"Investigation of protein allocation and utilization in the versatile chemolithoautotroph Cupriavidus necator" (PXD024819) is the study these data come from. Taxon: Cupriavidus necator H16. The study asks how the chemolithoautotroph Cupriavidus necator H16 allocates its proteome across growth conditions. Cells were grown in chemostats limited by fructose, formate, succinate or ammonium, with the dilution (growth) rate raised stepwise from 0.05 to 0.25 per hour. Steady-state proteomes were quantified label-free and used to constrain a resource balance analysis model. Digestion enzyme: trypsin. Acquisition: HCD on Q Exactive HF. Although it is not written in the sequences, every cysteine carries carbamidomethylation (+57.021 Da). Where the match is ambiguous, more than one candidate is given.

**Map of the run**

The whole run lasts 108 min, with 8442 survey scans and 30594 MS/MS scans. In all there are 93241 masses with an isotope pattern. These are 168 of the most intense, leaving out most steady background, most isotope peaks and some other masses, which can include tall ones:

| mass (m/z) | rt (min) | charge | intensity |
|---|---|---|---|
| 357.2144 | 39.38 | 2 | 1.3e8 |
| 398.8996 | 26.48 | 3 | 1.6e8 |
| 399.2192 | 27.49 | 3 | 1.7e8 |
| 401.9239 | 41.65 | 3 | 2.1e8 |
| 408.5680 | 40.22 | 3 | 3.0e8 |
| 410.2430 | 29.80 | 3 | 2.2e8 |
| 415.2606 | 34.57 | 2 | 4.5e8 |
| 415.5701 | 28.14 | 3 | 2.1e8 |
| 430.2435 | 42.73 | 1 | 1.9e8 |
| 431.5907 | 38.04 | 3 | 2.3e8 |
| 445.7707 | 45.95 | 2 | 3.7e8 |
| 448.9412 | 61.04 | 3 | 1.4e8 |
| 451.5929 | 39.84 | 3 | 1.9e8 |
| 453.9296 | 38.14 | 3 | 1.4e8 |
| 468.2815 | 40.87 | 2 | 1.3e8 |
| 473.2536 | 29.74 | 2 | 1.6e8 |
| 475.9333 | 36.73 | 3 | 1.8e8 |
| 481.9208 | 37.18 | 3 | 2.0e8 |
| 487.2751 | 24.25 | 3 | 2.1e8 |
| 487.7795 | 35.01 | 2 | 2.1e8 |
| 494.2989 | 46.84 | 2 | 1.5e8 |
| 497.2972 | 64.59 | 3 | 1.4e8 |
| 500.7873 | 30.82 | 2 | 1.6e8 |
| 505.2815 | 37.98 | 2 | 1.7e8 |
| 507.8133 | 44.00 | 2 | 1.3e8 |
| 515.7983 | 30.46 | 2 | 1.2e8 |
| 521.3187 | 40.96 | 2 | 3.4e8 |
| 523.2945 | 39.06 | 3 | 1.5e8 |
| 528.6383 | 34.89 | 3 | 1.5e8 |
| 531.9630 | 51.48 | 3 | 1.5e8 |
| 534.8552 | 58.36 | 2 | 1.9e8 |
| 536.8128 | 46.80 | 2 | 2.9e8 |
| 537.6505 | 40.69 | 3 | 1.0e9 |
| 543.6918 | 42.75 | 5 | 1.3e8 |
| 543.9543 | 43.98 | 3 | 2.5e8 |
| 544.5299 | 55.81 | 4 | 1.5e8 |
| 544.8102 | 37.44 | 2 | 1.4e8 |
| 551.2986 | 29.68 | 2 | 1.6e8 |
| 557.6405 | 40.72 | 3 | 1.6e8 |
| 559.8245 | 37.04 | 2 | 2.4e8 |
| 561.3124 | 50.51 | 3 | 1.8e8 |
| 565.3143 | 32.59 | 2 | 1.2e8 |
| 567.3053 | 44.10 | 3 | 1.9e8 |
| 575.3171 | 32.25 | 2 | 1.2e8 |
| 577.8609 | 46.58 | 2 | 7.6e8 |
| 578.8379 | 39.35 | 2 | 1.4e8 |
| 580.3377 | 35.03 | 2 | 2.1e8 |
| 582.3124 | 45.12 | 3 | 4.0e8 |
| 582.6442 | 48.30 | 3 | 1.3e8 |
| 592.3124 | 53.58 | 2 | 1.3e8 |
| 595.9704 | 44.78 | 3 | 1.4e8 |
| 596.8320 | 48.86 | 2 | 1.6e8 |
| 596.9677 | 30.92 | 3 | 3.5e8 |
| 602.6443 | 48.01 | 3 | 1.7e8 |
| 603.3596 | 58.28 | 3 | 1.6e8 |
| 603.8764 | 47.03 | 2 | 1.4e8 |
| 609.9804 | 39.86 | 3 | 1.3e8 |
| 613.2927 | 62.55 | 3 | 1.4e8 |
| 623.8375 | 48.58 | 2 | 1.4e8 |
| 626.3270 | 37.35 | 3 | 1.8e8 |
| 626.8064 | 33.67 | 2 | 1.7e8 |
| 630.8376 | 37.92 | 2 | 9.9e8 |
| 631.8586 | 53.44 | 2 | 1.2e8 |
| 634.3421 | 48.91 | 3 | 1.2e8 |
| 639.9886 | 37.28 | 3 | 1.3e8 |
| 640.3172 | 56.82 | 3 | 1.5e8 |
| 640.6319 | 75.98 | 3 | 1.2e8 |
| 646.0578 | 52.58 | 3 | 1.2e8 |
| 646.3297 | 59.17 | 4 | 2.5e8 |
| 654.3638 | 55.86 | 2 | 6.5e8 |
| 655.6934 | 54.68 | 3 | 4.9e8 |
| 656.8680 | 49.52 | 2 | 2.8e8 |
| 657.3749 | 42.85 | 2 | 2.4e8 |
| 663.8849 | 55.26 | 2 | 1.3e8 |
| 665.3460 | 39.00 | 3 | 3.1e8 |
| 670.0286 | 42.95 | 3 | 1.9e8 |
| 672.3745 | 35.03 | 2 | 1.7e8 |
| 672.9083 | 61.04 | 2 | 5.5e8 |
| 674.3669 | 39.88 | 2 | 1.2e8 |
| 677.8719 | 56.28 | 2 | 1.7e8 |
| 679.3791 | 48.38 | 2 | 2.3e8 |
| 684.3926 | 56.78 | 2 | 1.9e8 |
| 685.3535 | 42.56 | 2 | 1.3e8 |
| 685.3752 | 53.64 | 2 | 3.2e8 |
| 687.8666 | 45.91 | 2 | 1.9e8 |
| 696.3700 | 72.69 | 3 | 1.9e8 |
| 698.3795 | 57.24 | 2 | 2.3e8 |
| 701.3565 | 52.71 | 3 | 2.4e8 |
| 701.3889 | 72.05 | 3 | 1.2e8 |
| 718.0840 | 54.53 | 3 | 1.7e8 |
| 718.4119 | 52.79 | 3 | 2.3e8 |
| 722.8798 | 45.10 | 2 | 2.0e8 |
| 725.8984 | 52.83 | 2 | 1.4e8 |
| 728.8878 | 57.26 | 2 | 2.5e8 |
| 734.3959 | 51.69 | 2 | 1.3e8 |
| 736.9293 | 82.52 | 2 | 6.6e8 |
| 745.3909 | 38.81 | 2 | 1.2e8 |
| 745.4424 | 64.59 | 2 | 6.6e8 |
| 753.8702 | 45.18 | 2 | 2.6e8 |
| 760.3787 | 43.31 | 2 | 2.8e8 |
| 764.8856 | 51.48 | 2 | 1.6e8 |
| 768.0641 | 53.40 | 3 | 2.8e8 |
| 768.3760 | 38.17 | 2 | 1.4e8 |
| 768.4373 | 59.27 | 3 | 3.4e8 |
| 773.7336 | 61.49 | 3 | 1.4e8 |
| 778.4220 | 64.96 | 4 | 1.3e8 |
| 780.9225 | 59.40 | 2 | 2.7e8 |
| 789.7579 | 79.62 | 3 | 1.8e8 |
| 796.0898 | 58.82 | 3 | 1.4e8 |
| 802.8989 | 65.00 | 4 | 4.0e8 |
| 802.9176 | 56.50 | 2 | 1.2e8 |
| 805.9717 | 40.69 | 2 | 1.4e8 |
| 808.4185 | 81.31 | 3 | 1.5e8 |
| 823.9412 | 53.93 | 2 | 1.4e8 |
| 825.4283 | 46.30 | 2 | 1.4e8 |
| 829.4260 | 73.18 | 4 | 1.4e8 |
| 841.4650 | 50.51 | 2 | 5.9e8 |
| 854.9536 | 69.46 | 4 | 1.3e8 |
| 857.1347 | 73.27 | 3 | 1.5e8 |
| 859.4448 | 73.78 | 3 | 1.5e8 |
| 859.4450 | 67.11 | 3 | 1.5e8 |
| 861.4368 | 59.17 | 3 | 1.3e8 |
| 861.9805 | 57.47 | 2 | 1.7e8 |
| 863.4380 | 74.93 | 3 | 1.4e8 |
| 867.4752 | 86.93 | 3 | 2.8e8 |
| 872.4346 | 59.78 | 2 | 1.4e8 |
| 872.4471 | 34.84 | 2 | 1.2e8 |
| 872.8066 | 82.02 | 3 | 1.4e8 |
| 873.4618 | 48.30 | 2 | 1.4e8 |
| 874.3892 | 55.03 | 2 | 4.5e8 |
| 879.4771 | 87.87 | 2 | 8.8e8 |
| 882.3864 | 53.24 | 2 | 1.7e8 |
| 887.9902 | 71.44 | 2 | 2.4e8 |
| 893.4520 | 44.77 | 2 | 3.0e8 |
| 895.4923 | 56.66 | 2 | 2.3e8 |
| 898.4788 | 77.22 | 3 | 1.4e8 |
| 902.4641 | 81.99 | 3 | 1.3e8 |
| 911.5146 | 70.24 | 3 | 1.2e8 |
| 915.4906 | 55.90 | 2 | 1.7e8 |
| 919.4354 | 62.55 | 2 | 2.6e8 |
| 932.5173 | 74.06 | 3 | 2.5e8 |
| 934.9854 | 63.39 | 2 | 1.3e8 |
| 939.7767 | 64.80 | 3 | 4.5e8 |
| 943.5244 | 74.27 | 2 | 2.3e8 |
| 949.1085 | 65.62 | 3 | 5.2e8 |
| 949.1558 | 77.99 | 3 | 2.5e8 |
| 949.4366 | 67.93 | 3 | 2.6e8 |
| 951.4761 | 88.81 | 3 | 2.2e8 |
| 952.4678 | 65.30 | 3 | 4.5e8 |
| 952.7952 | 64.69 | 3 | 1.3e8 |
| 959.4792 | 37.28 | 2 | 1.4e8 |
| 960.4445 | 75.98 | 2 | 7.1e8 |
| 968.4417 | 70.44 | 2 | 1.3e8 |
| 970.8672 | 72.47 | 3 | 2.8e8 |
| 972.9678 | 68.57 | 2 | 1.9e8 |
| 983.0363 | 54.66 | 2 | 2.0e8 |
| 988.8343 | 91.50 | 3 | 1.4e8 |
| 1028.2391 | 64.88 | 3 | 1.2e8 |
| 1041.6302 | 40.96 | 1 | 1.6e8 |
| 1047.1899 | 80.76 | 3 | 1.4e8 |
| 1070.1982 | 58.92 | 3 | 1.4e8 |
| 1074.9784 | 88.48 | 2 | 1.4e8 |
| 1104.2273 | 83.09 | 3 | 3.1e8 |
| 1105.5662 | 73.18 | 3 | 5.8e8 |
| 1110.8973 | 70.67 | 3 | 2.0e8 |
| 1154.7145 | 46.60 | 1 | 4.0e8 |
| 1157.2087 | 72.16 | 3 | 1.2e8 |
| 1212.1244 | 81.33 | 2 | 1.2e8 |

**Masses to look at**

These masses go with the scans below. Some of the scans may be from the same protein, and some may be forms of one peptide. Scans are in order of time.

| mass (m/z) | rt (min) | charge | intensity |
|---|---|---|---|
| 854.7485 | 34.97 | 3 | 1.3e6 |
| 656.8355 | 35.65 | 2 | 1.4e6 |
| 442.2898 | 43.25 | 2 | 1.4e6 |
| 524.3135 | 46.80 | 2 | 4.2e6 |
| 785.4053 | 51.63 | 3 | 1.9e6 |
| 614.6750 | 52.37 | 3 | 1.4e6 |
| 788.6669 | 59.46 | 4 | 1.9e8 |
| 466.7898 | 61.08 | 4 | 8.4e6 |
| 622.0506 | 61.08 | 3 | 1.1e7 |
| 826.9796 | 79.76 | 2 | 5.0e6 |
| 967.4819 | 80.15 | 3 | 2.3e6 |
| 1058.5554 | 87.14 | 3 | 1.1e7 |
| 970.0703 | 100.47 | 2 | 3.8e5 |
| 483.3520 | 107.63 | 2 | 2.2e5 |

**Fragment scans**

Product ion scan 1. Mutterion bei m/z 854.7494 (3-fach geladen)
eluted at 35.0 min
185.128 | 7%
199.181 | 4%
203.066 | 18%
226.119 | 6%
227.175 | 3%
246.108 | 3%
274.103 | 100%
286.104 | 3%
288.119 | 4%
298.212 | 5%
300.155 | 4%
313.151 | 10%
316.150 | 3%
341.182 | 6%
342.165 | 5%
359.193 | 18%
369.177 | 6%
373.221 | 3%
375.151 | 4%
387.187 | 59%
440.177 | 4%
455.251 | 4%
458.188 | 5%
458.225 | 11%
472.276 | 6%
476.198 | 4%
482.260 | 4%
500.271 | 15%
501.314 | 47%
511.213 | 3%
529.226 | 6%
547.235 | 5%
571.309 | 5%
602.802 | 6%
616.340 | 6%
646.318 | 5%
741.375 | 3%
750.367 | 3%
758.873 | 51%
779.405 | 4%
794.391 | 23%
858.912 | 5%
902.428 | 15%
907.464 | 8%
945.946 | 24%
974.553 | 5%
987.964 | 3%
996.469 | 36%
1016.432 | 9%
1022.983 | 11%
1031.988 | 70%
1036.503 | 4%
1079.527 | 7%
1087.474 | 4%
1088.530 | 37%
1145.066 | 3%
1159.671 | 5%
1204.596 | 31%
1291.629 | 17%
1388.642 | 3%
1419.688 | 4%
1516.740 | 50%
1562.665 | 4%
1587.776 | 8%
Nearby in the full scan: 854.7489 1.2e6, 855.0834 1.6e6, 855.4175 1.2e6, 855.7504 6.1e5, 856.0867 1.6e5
Rank 1: SDALIATSSEAPQSPAEQYDPTRK [near certain, 99%]
Assigned peaks: 501.314 -> y4, 616.340 -> y5, 779.405 -> y6, 907.464 -> y7, 1036.503 -> y8, 1204.596 -> y10, 602.802 -> y10^2+, 1291.629 -> y11, 646.318 -> y11^2+, 1419.688 -> y12, 1516.740 -> y13, 758.873 -> y13^2+, 1587.776 -> y14, 794.391 -> y14^2+, 858.912 -> y15^2+, 902.428 -> y16^2+, 945.946 -> y17^2+, 996.469 -> y18^2+, 1031.988 -> y19^2+, 1088.530 -> y20^2+, 1145.066 -> y21^2+, 203.066 -> b2, 274.103 -> b3, 387.187 -> b4, 500.271 -> b5, 571.309 -> b6, 750.367 -> y13-NH3^2+, 987.964 -> y18-NH3^2+, 1022.983 -> y19-H2O^2+, 1079.527 -> y20-H2O^2+, 369.177 -> b4-H2O, 482.260 -> b5-H2O, 741.375 -> b8-H2O, 246.108 -> a3, 359.193 -> a4, 472.276 -> a5, 185.128 -> internal AL, 199.181 -> internal LI-CO, 226.119 -> internal PQ, 227.175 -> internal LI, 288.119 -> internal SEA, 298.212 -> internal ALI, 300.155 -> internal DAL, 313.151 -> internal PQS, 375.151 -> internal SSEA

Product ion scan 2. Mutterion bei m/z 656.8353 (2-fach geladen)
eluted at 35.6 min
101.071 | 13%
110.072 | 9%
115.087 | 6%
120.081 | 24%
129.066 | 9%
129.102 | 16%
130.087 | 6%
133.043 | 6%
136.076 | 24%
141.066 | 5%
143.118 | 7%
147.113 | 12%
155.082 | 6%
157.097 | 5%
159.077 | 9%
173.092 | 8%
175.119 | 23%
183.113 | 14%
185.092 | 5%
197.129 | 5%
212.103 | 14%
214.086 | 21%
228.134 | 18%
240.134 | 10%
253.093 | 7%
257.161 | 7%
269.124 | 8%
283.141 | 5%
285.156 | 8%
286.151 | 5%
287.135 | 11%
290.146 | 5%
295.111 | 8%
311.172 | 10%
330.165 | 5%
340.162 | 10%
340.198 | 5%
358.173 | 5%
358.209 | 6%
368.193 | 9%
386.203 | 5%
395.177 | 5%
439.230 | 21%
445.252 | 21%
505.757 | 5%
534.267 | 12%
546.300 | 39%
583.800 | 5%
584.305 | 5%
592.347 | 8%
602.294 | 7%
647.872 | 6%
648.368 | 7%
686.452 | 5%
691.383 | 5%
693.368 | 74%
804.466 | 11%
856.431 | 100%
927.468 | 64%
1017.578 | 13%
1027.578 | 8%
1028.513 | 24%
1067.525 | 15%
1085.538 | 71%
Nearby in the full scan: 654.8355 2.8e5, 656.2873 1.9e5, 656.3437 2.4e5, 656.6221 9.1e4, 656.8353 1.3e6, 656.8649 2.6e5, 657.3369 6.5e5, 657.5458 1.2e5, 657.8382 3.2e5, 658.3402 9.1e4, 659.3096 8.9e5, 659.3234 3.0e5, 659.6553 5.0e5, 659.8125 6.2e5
Rank 1: GAVGTAYFTGNVR [near certain, 99%]
Assigned peaks: 175.119 -> y1, 445.252 -> y4, 546.300 -> y5, 693.368 -> y6, 856.431 -> y7, 927.468 -> y8, 1028.513 -> y9, 1085.538 -> y10, 129.066 -> b2, 228.134 -> b3, 285.156 -> b4, 386.203 -> b5, 257.161 -> y2-NH3, 505.757 -> y9-H2O^2+, 1067.525 -> y10-H2O, 534.267 -> y10-H2O^2+, 583.800 -> y11-H2O^2+, 368.193 -> b5-H2O, 439.230 -> b6-H2O, 602.294 -> b7-H2O, 101.071 -> a2, 358.209 -> a5, 129.102 -> internal VG-CO, 141.066 -> internal GT-H2O, 155.082 -> internal TA-H2O, 157.097 -> internal VG, 159.077 -> internal GT, 173.092 -> internal TA, 120.081 -> imm. F, 136.076 -> imm. Y, 584.305 -> y11-H2O^2+ iso1

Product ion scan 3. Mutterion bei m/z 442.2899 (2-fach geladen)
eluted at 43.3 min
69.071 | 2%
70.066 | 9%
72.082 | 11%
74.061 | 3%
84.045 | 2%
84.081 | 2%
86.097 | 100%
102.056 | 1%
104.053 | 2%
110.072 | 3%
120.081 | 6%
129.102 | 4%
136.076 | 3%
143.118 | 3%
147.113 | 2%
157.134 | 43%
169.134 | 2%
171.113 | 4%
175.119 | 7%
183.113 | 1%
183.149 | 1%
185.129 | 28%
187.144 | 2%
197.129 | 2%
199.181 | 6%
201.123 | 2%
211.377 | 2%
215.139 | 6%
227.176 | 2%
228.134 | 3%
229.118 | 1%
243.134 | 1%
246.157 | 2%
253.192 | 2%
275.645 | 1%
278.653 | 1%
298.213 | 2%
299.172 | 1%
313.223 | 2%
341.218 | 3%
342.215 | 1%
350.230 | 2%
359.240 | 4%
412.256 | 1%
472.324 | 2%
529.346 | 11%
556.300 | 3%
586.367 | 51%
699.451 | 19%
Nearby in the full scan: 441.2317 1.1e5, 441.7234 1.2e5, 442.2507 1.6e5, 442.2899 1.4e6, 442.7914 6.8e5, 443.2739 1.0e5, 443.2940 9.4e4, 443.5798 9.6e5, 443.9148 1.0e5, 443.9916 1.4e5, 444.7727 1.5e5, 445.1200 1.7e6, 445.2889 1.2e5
Rank 1: ALLGGALLR [toss-up, 60%]; ALGLGALLR [long shot, 15%]
Two adjacent residues could be the other way round.
Assigned peaks, taking the likeliest candidate: 175.119 -> y1, 472.324 -> y4, 529.346 -> y5, 586.367 -> y6, 699.451 -> y7, 350.230 -> y7^2+, 185.129 -> b2, 298.213 -> b3, 412.256 -> b5, 157.134 -> a2, 143.118 -> internal LG-CO, 171.113 -> internal LG, 199.181 -> internal LL-CO, 227.176 -> internal LL, 228.134 -> internal LGG, 299.172 -> internal LGGA, 341.218 -> internal LLGG, 86.097 -> imm. L/I

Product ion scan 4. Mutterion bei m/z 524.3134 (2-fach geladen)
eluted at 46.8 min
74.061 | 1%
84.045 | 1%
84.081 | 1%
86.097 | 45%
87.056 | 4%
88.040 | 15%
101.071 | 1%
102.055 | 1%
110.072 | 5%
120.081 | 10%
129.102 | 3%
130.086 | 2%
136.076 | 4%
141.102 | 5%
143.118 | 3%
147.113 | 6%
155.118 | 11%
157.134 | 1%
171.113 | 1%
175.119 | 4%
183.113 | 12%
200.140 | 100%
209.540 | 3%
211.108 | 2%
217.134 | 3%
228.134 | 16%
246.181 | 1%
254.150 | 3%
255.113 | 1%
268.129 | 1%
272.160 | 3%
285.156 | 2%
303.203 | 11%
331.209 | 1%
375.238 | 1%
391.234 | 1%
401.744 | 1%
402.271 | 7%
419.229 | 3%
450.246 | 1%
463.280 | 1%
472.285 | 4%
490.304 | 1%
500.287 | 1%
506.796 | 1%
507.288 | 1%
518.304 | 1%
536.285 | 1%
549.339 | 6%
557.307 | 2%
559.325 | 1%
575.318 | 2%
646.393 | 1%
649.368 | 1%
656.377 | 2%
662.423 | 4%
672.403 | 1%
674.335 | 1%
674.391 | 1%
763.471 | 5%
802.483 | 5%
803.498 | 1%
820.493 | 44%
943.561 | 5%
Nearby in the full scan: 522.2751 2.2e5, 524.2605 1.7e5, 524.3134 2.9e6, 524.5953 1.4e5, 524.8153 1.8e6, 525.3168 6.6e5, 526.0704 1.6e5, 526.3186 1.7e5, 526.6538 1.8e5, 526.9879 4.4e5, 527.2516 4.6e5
Rank 1: NIGTLFVGVK [near certain, 99%]
Assigned peaks: 147.113 -> y1, 246.181 -> y2, 303.203 -> y3, 402.271 -> y4, 549.339 -> y5, 662.423 -> y6, 763.471 -> y7, 820.493 -> y8, 228.134 -> b2, 285.156 -> b3, 129.102 -> y1-H2O, 130.086 -> y1-NH3, 802.483 -> y8-H2O, 401.744 -> y8-H2O^2+, 211.108 -> b2-NH3, 268.129 -> b3-NH3, 87.056 -> a1, 200.140 -> a2, 143.118 -> internal IG-CO, 171.113 -> internal IG, 254.150 -> internal IGT-H2O, 272.160 -> internal IGT, 419.229 -> internal GTLF, 74.061 -> imm. T, 84.081 -> imm. K-NH3, 86.097 -> imm. L/I, 120.081 -> imm. F

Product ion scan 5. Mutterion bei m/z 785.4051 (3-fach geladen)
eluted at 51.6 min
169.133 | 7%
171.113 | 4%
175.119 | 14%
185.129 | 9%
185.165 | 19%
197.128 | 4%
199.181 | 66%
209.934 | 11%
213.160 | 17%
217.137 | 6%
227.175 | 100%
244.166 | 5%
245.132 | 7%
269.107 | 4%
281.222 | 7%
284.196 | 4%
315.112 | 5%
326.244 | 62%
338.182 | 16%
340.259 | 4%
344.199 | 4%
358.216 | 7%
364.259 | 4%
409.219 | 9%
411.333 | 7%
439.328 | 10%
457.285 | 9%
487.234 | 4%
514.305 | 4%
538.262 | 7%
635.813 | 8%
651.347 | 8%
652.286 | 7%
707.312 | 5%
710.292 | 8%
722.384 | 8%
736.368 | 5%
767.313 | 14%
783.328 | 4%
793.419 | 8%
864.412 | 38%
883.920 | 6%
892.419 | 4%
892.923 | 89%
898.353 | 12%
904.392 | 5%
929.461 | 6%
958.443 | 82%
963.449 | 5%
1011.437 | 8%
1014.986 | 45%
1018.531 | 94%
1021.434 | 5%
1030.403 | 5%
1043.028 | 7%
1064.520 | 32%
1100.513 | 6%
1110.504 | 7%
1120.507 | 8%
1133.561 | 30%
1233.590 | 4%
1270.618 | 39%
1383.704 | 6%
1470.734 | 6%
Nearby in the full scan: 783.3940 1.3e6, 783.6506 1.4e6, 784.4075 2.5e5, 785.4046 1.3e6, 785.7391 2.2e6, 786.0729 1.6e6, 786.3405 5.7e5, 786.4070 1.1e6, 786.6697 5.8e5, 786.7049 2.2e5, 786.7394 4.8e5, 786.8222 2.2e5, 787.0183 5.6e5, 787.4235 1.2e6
Rank 1: LLVIMGPCSIHDPQAALEYAR [near certain, 98%]
Assigned peaks: 175.119 -> y1, 409.219 -> y3, 538.262 -> y4, 651.347 -> y5, 722.384 -> y6, 793.419 -> y7, 1018.531 -> y9, 1133.561 -> y10, 1270.618 -> y11, 635.813 -> y11^2+, 1383.704 -> y12, 1470.734 -> y13, 864.412 -> y15^2+, 892.923 -> y16^2+, 958.443 -> y17^2+, 1014.986 -> y18^2+, 1064.520 -> y19^2+, 227.175 -> b2, 326.244 -> b3, 439.328 -> b4, 883.920 -> y16-H2O^2+, 199.181 -> a2, 411.333 -> a4, 185.129 -> internal AL, 185.165 -> internal LV-CO, 213.160 -> internal LV, 217.137 -> internal IM-CO, 245.132 -> internal IM, 315.112 -> internal GPC, 338.182 -> internal SIH, 344.199 -> internal VIM, 457.285 -> internal LVIM, 710.292 -> internal PCSIHD

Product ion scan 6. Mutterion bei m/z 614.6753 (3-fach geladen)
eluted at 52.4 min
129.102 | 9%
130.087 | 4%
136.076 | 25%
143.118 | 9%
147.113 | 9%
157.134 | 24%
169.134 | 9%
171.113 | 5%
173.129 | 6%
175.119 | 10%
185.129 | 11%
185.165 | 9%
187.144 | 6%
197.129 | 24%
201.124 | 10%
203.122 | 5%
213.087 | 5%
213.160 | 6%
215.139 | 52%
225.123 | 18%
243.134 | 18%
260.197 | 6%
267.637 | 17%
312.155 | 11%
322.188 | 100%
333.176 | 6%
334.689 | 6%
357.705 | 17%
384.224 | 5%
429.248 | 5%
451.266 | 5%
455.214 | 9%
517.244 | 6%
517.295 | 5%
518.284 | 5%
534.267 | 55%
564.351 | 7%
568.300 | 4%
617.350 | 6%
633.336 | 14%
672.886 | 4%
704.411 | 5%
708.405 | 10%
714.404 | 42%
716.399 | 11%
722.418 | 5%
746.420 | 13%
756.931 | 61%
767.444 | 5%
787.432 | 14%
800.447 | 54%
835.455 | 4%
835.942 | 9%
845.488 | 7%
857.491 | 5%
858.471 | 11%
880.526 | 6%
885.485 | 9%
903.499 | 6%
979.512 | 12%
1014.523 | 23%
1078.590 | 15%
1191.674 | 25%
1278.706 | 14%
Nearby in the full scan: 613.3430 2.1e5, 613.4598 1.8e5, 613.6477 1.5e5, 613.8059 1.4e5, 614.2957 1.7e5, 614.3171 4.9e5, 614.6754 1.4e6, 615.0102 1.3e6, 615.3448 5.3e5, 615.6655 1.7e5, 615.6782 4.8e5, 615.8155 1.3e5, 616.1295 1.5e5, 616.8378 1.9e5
Rank 1: ELSPATRIEVLVPDFR [near certain, 99%]
Assigned peaks: 175.119 -> y1, 322.188 -> y2, 534.267 -> y4, 267.637 -> y4^2+, 633.336 -> y5, 746.420 -> y6, 845.488 -> y7, 672.886 -> y11^2+, 708.405 -> y12^2+, 756.931 -> y13^2+, 800.447 -> y14^2+, 243.134 -> b2, 517.244 -> y4-NH3, 225.123 -> b2-H2O, 312.155 -> b3-H2O, 979.512 -> b9-H2O, 1078.590 -> b10-H2O, 1191.674 -> b11-H2O, 215.139 -> a2, 169.134 -> internal VP-CO, 173.129 -> internal LS-CO, 185.165 -> internal VL-CO, 197.129 -> internal VP, 201.124 -> internal LS, 213.087 -> internal PD, 213.160 -> internal VL
Probable co-eluting peptide: AIYSGDLNFAAAQALADK/3 at m/z 613.65, with 147.113 -> y1, 185.129 -> b2, 333.176 -> y3, 517.295 -> y5, 716.399 -> y7, 787.432 -> y8, 858.471 -> y9

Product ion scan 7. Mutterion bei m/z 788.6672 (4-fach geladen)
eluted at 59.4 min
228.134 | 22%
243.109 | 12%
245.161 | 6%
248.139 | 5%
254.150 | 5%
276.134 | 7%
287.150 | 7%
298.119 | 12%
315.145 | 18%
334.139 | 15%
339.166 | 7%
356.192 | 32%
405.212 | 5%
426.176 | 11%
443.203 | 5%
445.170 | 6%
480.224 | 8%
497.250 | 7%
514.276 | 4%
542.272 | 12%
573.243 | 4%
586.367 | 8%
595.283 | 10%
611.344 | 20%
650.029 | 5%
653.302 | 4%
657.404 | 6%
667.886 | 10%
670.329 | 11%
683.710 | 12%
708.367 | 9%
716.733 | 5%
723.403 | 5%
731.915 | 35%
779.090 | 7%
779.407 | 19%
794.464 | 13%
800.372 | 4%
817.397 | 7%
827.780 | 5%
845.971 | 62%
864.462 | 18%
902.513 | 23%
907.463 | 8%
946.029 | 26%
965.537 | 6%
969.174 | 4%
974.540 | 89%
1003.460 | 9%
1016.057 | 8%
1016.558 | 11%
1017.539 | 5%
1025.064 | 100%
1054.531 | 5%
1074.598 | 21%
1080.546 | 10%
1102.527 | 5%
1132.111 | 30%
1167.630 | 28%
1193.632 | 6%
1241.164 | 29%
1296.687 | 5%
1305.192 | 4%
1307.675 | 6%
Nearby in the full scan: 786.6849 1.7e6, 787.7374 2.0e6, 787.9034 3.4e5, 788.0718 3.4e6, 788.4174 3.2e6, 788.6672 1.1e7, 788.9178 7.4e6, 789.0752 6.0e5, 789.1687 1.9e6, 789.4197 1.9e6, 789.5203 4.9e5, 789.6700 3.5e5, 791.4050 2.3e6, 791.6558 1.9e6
Rank 1: unknown
Several fragments fit a peptide of similar m/z: LNQWQFADVTGSLIDQLGVRDHAAGVALR/4 at m/z 788.42, with 228.134 -> b2, 356.192 -> b3, 542.272 -> b4, 586.367 -> y6, 657.404 -> y7, 670.329 -> b5, 794.464 -> y8, 817.397 -> b6, 1003.460 -> b8, 1102.527 -> b9

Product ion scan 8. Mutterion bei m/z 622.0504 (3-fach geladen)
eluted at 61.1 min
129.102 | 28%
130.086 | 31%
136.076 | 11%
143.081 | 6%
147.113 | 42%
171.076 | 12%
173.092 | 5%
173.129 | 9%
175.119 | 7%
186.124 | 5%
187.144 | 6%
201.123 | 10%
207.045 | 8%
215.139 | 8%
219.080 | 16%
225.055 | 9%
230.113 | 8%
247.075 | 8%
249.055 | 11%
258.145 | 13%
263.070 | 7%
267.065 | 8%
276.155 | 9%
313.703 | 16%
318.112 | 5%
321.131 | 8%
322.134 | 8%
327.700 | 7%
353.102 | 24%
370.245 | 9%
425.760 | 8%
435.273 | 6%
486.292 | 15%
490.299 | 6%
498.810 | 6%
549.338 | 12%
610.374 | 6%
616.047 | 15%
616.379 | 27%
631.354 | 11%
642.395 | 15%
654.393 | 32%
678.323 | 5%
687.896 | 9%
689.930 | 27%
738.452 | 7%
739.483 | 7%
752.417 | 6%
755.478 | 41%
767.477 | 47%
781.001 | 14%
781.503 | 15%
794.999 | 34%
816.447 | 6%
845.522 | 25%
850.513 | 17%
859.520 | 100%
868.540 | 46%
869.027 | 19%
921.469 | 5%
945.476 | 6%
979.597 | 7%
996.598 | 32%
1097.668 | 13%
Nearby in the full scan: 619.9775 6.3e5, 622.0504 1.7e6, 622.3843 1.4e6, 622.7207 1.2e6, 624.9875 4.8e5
Rank 1: AALRELLTQLLRPLEK [near certain, 99%]
Assigned peaks: 147.113 -> y1, 276.155 -> y2, 486.292 -> y4, 642.395 -> y5, 755.478 -> y6, 498.810 -> y8^2+, 1097.668 -> y9, 549.338 -> y9^2+, 143.081 -> b2, 654.393 -> b6, 327.700 -> b6^2+, 767.477 -> b7, 689.930 -> b12^2+, 738.452 -> b13^2+, 794.999 -> b14^2+, 859.520 -> b15^2+, 129.102 -> y1-H2O, 130.086 -> y1-NH3, 258.145 -> y2-H2O, 979.597 -> y8-NH3, 490.299 -> y8-NH3^2+, 850.513 -> b8-H2O, 425.760 -> b8-H2O^2+, 739.483 -> a7, 616.047 -> precursor-H2O^3+, 616.379 -> precursor-NH3^3+, 187.144 -> internal LT-CO, 215.139 -> internal LT, 230.113 -> internal TQ

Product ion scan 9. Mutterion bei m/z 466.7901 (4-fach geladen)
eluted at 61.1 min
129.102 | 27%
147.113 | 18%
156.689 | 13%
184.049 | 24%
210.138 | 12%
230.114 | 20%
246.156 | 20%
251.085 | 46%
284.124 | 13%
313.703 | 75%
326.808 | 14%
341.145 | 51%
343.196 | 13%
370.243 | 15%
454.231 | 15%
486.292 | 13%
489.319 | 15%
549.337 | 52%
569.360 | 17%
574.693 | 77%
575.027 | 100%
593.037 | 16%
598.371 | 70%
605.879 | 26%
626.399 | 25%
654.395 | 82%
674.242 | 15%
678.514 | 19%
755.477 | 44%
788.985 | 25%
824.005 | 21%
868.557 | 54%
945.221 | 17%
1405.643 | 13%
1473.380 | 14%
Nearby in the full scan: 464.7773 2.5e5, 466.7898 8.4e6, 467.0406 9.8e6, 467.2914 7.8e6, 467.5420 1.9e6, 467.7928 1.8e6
The same neutral mass as scan 8, in a different charge state and at about the same time. The peaks in common include that scan's b6, y1, y4, y6 and y9^2+.
Rank 1: AALRELLTQLLRPLEK [near certain, 99%]
Assigned peaks: 147.113 -> y1, 486.292 -> y4, 755.477 -> y6, 868.557 -> y7, 549.337 -> y9^2+, 605.879 -> y10^2+, 574.693 -> y14^3+, 598.371 -> y15^3+, 654.395 -> b6, 129.102 -> y1-H2O, 626.399 -> a6, 343.196 -> internal LTQ, 575.027 -> y14^3+ iso1

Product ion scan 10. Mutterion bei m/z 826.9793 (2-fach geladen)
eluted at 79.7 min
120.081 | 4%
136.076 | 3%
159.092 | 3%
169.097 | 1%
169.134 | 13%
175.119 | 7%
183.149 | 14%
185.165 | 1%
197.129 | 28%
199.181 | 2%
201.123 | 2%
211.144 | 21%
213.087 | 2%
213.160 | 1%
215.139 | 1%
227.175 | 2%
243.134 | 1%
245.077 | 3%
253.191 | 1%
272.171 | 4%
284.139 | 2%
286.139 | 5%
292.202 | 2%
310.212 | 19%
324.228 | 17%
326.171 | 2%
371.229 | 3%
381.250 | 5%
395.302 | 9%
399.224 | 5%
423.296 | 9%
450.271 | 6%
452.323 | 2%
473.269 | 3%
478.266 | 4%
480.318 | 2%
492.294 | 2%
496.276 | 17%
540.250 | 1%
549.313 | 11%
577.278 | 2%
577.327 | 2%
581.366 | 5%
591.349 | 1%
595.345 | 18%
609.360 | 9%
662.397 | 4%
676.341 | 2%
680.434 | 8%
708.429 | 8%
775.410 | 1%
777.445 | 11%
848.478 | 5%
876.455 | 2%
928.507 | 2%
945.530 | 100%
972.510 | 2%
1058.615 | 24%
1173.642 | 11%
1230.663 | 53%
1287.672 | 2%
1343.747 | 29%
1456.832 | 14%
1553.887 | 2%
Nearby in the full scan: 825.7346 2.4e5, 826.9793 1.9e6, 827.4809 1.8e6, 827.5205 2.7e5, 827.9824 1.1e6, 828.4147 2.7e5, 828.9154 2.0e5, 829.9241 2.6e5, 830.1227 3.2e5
Rank 1: VPLLGDIPWIGGLFR [near certain, 99%]
Assigned peaks: 175.119 -> y1, 492.294 -> y4, 549.313 -> y5, 662.397 -> y6, 848.478 -> y7, 945.530 -> y8, 473.269 -> y8^2+, 1058.615 -> y9, 1173.642 -> y10, 1230.663 -> y11, 1343.747 -> y12, 1456.832 -> y13, 1553.887 -> y14, 777.445 -> y14^2+, 197.129 -> b2, 310.212 -> b3, 423.296 -> b4, 480.318 -> b5, 595.345 -> b6, 708.429 -> b7, 928.507 -> y8-NH3, 292.202 -> b3-H2O, 169.134 -> a2, 395.302 -> a4, 452.323 -> a5, 680.434 -> a7, 183.149 -> internal PL-CO, 199.181 -> internal LL-CO, 211.144 -> internal PL, 227.175 -> internal LL, 284.139 -> internal PW, 286.139 -> internal LGD, 324.228 -> internal PLL, 326.171 -> internal DIP, 381.250 -> internal PLLG, 399.224 -> internal LLGD, 496.276 -> internal PLLGD, 609.360 -> internal PLLGDI, 120.081 -> imm. F, 159.092 -> imm. W

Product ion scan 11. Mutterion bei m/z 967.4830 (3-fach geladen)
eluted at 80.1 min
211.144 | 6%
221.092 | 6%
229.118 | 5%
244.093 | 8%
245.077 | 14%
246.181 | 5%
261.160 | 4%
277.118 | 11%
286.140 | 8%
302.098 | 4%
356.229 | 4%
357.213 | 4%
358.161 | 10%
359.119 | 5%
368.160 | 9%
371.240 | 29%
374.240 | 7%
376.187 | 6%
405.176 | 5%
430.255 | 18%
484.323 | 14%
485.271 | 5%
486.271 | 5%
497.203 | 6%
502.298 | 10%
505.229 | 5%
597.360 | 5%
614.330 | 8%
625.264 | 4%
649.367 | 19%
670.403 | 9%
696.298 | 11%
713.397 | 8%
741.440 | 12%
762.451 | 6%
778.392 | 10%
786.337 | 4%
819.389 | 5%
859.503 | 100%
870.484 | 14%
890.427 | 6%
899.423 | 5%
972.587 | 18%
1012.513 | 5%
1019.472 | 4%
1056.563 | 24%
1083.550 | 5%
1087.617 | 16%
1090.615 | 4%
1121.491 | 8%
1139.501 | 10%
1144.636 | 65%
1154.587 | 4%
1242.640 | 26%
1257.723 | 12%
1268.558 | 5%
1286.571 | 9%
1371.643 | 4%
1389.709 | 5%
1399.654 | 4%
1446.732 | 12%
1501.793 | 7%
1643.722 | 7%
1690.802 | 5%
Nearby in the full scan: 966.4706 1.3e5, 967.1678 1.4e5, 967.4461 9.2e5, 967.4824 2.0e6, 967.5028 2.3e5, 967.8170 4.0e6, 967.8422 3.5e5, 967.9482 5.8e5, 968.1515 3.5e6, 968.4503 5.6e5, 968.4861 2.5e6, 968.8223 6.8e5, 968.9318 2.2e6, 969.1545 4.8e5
Rank 1: GYFEQAN[Deamidated]GGTLFLDEIGDLPLFQQVK [very likely, 90%]
Assigned peaks: 246.181 -> y2, 374.240 -> y3, 502.298 -> y4, 649.367 -> y5, 762.451 -> y6, 859.503 -> y7, 430.255 -> y7^2+, 972.587 -> y8, 1087.617 -> y9, 1144.636 -> y10, 1257.723 -> y11, 1501.793 -> y13, 221.092 -> b2, 368.160 -> b3, 497.203 -> b4, 625.264 -> b5, 696.298 -> b6, 1139.501 -> b11, 1286.571 -> b12, 1399.654 -> b13, 1643.722 -> b15, 356.229 -> y3-H2O, 357.213 -> y3-NH3, 485.271 -> y4-NH3, 1121.491 -> b11-H2O, 1268.558 -> b12-H2O, 211.144 -> internal LP, 229.118 -> internal LD, 244.093 -> internal AN[Deamidated]G, 245.077 -> internal DE, 261.160 -> internal LF, 277.118 -> internal FE, 286.140 -> internal IGD, 358.161 -> internal LDE, 376.187 -> internal FLD, 405.176 -> internal FEQ, 486.271 -> internal PLFQ, 505.229 -> internal FLDE, 614.330 -> internal PLFQQ, 713.397 -> internal PLFQQV

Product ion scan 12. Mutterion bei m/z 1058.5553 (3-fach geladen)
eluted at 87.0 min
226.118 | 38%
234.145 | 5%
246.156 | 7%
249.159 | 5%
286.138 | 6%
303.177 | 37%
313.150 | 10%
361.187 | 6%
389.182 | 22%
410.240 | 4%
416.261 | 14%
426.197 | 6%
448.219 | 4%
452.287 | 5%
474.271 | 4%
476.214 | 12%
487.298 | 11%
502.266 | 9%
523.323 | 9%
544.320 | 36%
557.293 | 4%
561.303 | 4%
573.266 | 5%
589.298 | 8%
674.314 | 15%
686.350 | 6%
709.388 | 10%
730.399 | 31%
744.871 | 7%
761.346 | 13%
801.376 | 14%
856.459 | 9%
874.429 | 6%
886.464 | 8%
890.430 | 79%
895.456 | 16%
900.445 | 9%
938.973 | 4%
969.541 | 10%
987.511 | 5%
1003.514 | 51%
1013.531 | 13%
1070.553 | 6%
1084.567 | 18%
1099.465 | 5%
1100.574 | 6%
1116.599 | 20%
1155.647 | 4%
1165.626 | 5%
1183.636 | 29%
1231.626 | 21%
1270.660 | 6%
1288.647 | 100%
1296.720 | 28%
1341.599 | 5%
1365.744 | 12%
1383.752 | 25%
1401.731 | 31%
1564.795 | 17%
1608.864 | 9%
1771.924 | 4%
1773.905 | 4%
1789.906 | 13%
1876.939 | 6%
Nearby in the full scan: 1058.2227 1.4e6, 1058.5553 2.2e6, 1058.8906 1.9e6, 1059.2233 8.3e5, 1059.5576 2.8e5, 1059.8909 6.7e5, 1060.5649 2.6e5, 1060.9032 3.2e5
Rank 1: LGLPAAGEFLDVISPQYIGDLICWGAIGAR isolated at M+1 [near certain, 99%]
Assigned peaks: 246.156 -> y2, 303.177 -> y3, 416.261 -> y4, 487.298 -> y5, 544.320 -> y6, 730.399 -> y7, 890.430 -> y8, 1003.514 -> y9, 502.266 -> y9^2+, 1116.599 -> y10, 1231.626 -> y11, 1288.647 -> y12, 1401.731 -> y13, 1564.795 -> y14, 1789.906 -> y16, 895.456 -> y16^2+, 1876.939 -> y17, 938.973 -> y17^2+, 452.287 -> b5, 523.323 -> b6, 709.388 -> b8, 856.459 -> b9, 969.541 -> b10, 1084.567 -> b11, 1183.636 -> b12, 1296.720 -> b13, 1383.752 -> b14, 1608.864 -> b16, 1771.924 -> b17, 1165.626 -> b12-H2O, 1365.744 -> b14-H2O, 1155.647 -> a12, 226.118 -> internal PQ, 286.138 -> internal IGD, 313.150 -> internal SPQ, 389.182 -> internal PQY, 426.197 -> internal PAAGE, 476.214 -> internal SPQY, 573.266 -> internal PAAGEF, 674.314 -> internal PQYIGD

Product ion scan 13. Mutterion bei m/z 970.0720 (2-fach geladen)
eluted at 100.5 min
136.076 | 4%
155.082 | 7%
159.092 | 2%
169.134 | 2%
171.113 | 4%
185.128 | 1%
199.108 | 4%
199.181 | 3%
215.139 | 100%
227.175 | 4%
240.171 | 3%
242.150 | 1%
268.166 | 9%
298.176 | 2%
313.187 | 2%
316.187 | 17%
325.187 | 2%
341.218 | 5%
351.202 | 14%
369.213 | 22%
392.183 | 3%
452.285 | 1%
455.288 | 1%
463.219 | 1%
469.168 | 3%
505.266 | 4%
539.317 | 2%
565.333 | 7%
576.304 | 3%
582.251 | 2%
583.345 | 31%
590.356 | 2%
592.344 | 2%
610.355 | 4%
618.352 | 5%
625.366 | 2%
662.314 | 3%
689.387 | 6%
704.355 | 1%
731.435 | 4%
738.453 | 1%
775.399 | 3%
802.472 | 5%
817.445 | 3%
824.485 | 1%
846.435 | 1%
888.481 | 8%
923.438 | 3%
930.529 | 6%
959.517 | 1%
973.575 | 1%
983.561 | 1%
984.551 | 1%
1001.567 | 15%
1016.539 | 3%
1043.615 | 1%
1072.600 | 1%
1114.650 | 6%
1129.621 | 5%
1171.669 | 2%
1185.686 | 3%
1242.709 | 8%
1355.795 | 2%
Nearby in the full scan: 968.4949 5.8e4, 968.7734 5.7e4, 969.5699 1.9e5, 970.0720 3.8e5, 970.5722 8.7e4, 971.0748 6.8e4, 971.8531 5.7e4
Rank 1: no reliable match

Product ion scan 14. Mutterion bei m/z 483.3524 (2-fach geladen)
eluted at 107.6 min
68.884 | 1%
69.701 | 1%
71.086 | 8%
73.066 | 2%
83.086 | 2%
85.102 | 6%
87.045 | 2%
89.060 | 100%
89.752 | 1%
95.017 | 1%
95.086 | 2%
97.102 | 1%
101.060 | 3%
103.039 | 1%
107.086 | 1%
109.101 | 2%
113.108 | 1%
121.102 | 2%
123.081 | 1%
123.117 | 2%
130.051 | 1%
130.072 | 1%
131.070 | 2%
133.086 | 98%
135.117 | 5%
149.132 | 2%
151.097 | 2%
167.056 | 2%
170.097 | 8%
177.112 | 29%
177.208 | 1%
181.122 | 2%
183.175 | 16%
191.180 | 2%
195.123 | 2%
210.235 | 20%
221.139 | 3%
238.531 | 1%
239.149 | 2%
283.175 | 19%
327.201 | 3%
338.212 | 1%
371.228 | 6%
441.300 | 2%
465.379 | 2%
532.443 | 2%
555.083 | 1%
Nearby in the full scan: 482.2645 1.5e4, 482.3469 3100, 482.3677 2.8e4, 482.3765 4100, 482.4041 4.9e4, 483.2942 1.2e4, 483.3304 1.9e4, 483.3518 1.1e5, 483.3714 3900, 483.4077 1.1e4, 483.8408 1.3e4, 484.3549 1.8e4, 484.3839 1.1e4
Rank 1: unknown

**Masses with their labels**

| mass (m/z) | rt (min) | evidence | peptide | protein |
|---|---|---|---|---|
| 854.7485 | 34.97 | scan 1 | SDALIATSSEAPQSPAEQYDPTRK | lipA |
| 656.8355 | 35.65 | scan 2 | GAVGTAYFTGNVR | Sigma-54-dependent Fis family transcriptional regulator (Q0K4T0) |
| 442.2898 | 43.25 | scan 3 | ALLGGALLR (uncertain) | - |
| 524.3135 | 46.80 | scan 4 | NIGTLFVGVK | ftsY |
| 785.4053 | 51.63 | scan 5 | LLVIMGPCSIHDPQAALEYAR | aroG2 |
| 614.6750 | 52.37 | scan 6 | ELSPATRIEVLVPDFR | lipA |
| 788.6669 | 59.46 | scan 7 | unassigned | - |
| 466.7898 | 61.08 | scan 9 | AALRELLTQLLRPLEK | ftsY |
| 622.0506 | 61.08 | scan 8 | AALRELLTQLLRPLEK | ftsY |
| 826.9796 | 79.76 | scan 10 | VPLLGDIPWIGGLFR | Type II secretion system protein GspD (A0A1U9UTI2) |
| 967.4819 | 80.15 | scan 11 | GYFEQAN[Deamidated]GGTLFLDEIGDLPLFQQVK | Sigma-54-dependent Fis family transcriptional regulator (Q0K4T0) |
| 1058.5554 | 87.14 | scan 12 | LGLPAAGEFLDVISPQYIGDLICWGAIGAR isolated at M+1 | aroG2 |
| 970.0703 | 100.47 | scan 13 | unassigned | - |
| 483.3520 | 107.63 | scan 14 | unassigned | - |

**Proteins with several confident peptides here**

- Scans 1 and 6: 2 peptides of Lipoyl synthase (lipA, Q0KFE6). These scans cover residues 2-25 and 168-183 of its 331 residues.
- Scans 2 and 11: 2 peptides of Sigma-54-dependent Fis family transcriptional regulator (H16_B0193, Q0K4T0). These scans cover residues 224-249 and 346-358 of its 454 residues.
- Scans 4, 8 and 9: 2 peptides of Signal recognition particle receptor FtsY (ftsY, Q0KEQ7). These scans cover residues 106-115 and 162-177 of its 386 residues.
- Scans 5 and 12: 2 peptides of Phospho-2-dehydro-3-deoxyheptonate aldolase (aroG2, Q0K2A7). These scans cover residues 75-95 and 157-186 of its 378 residues.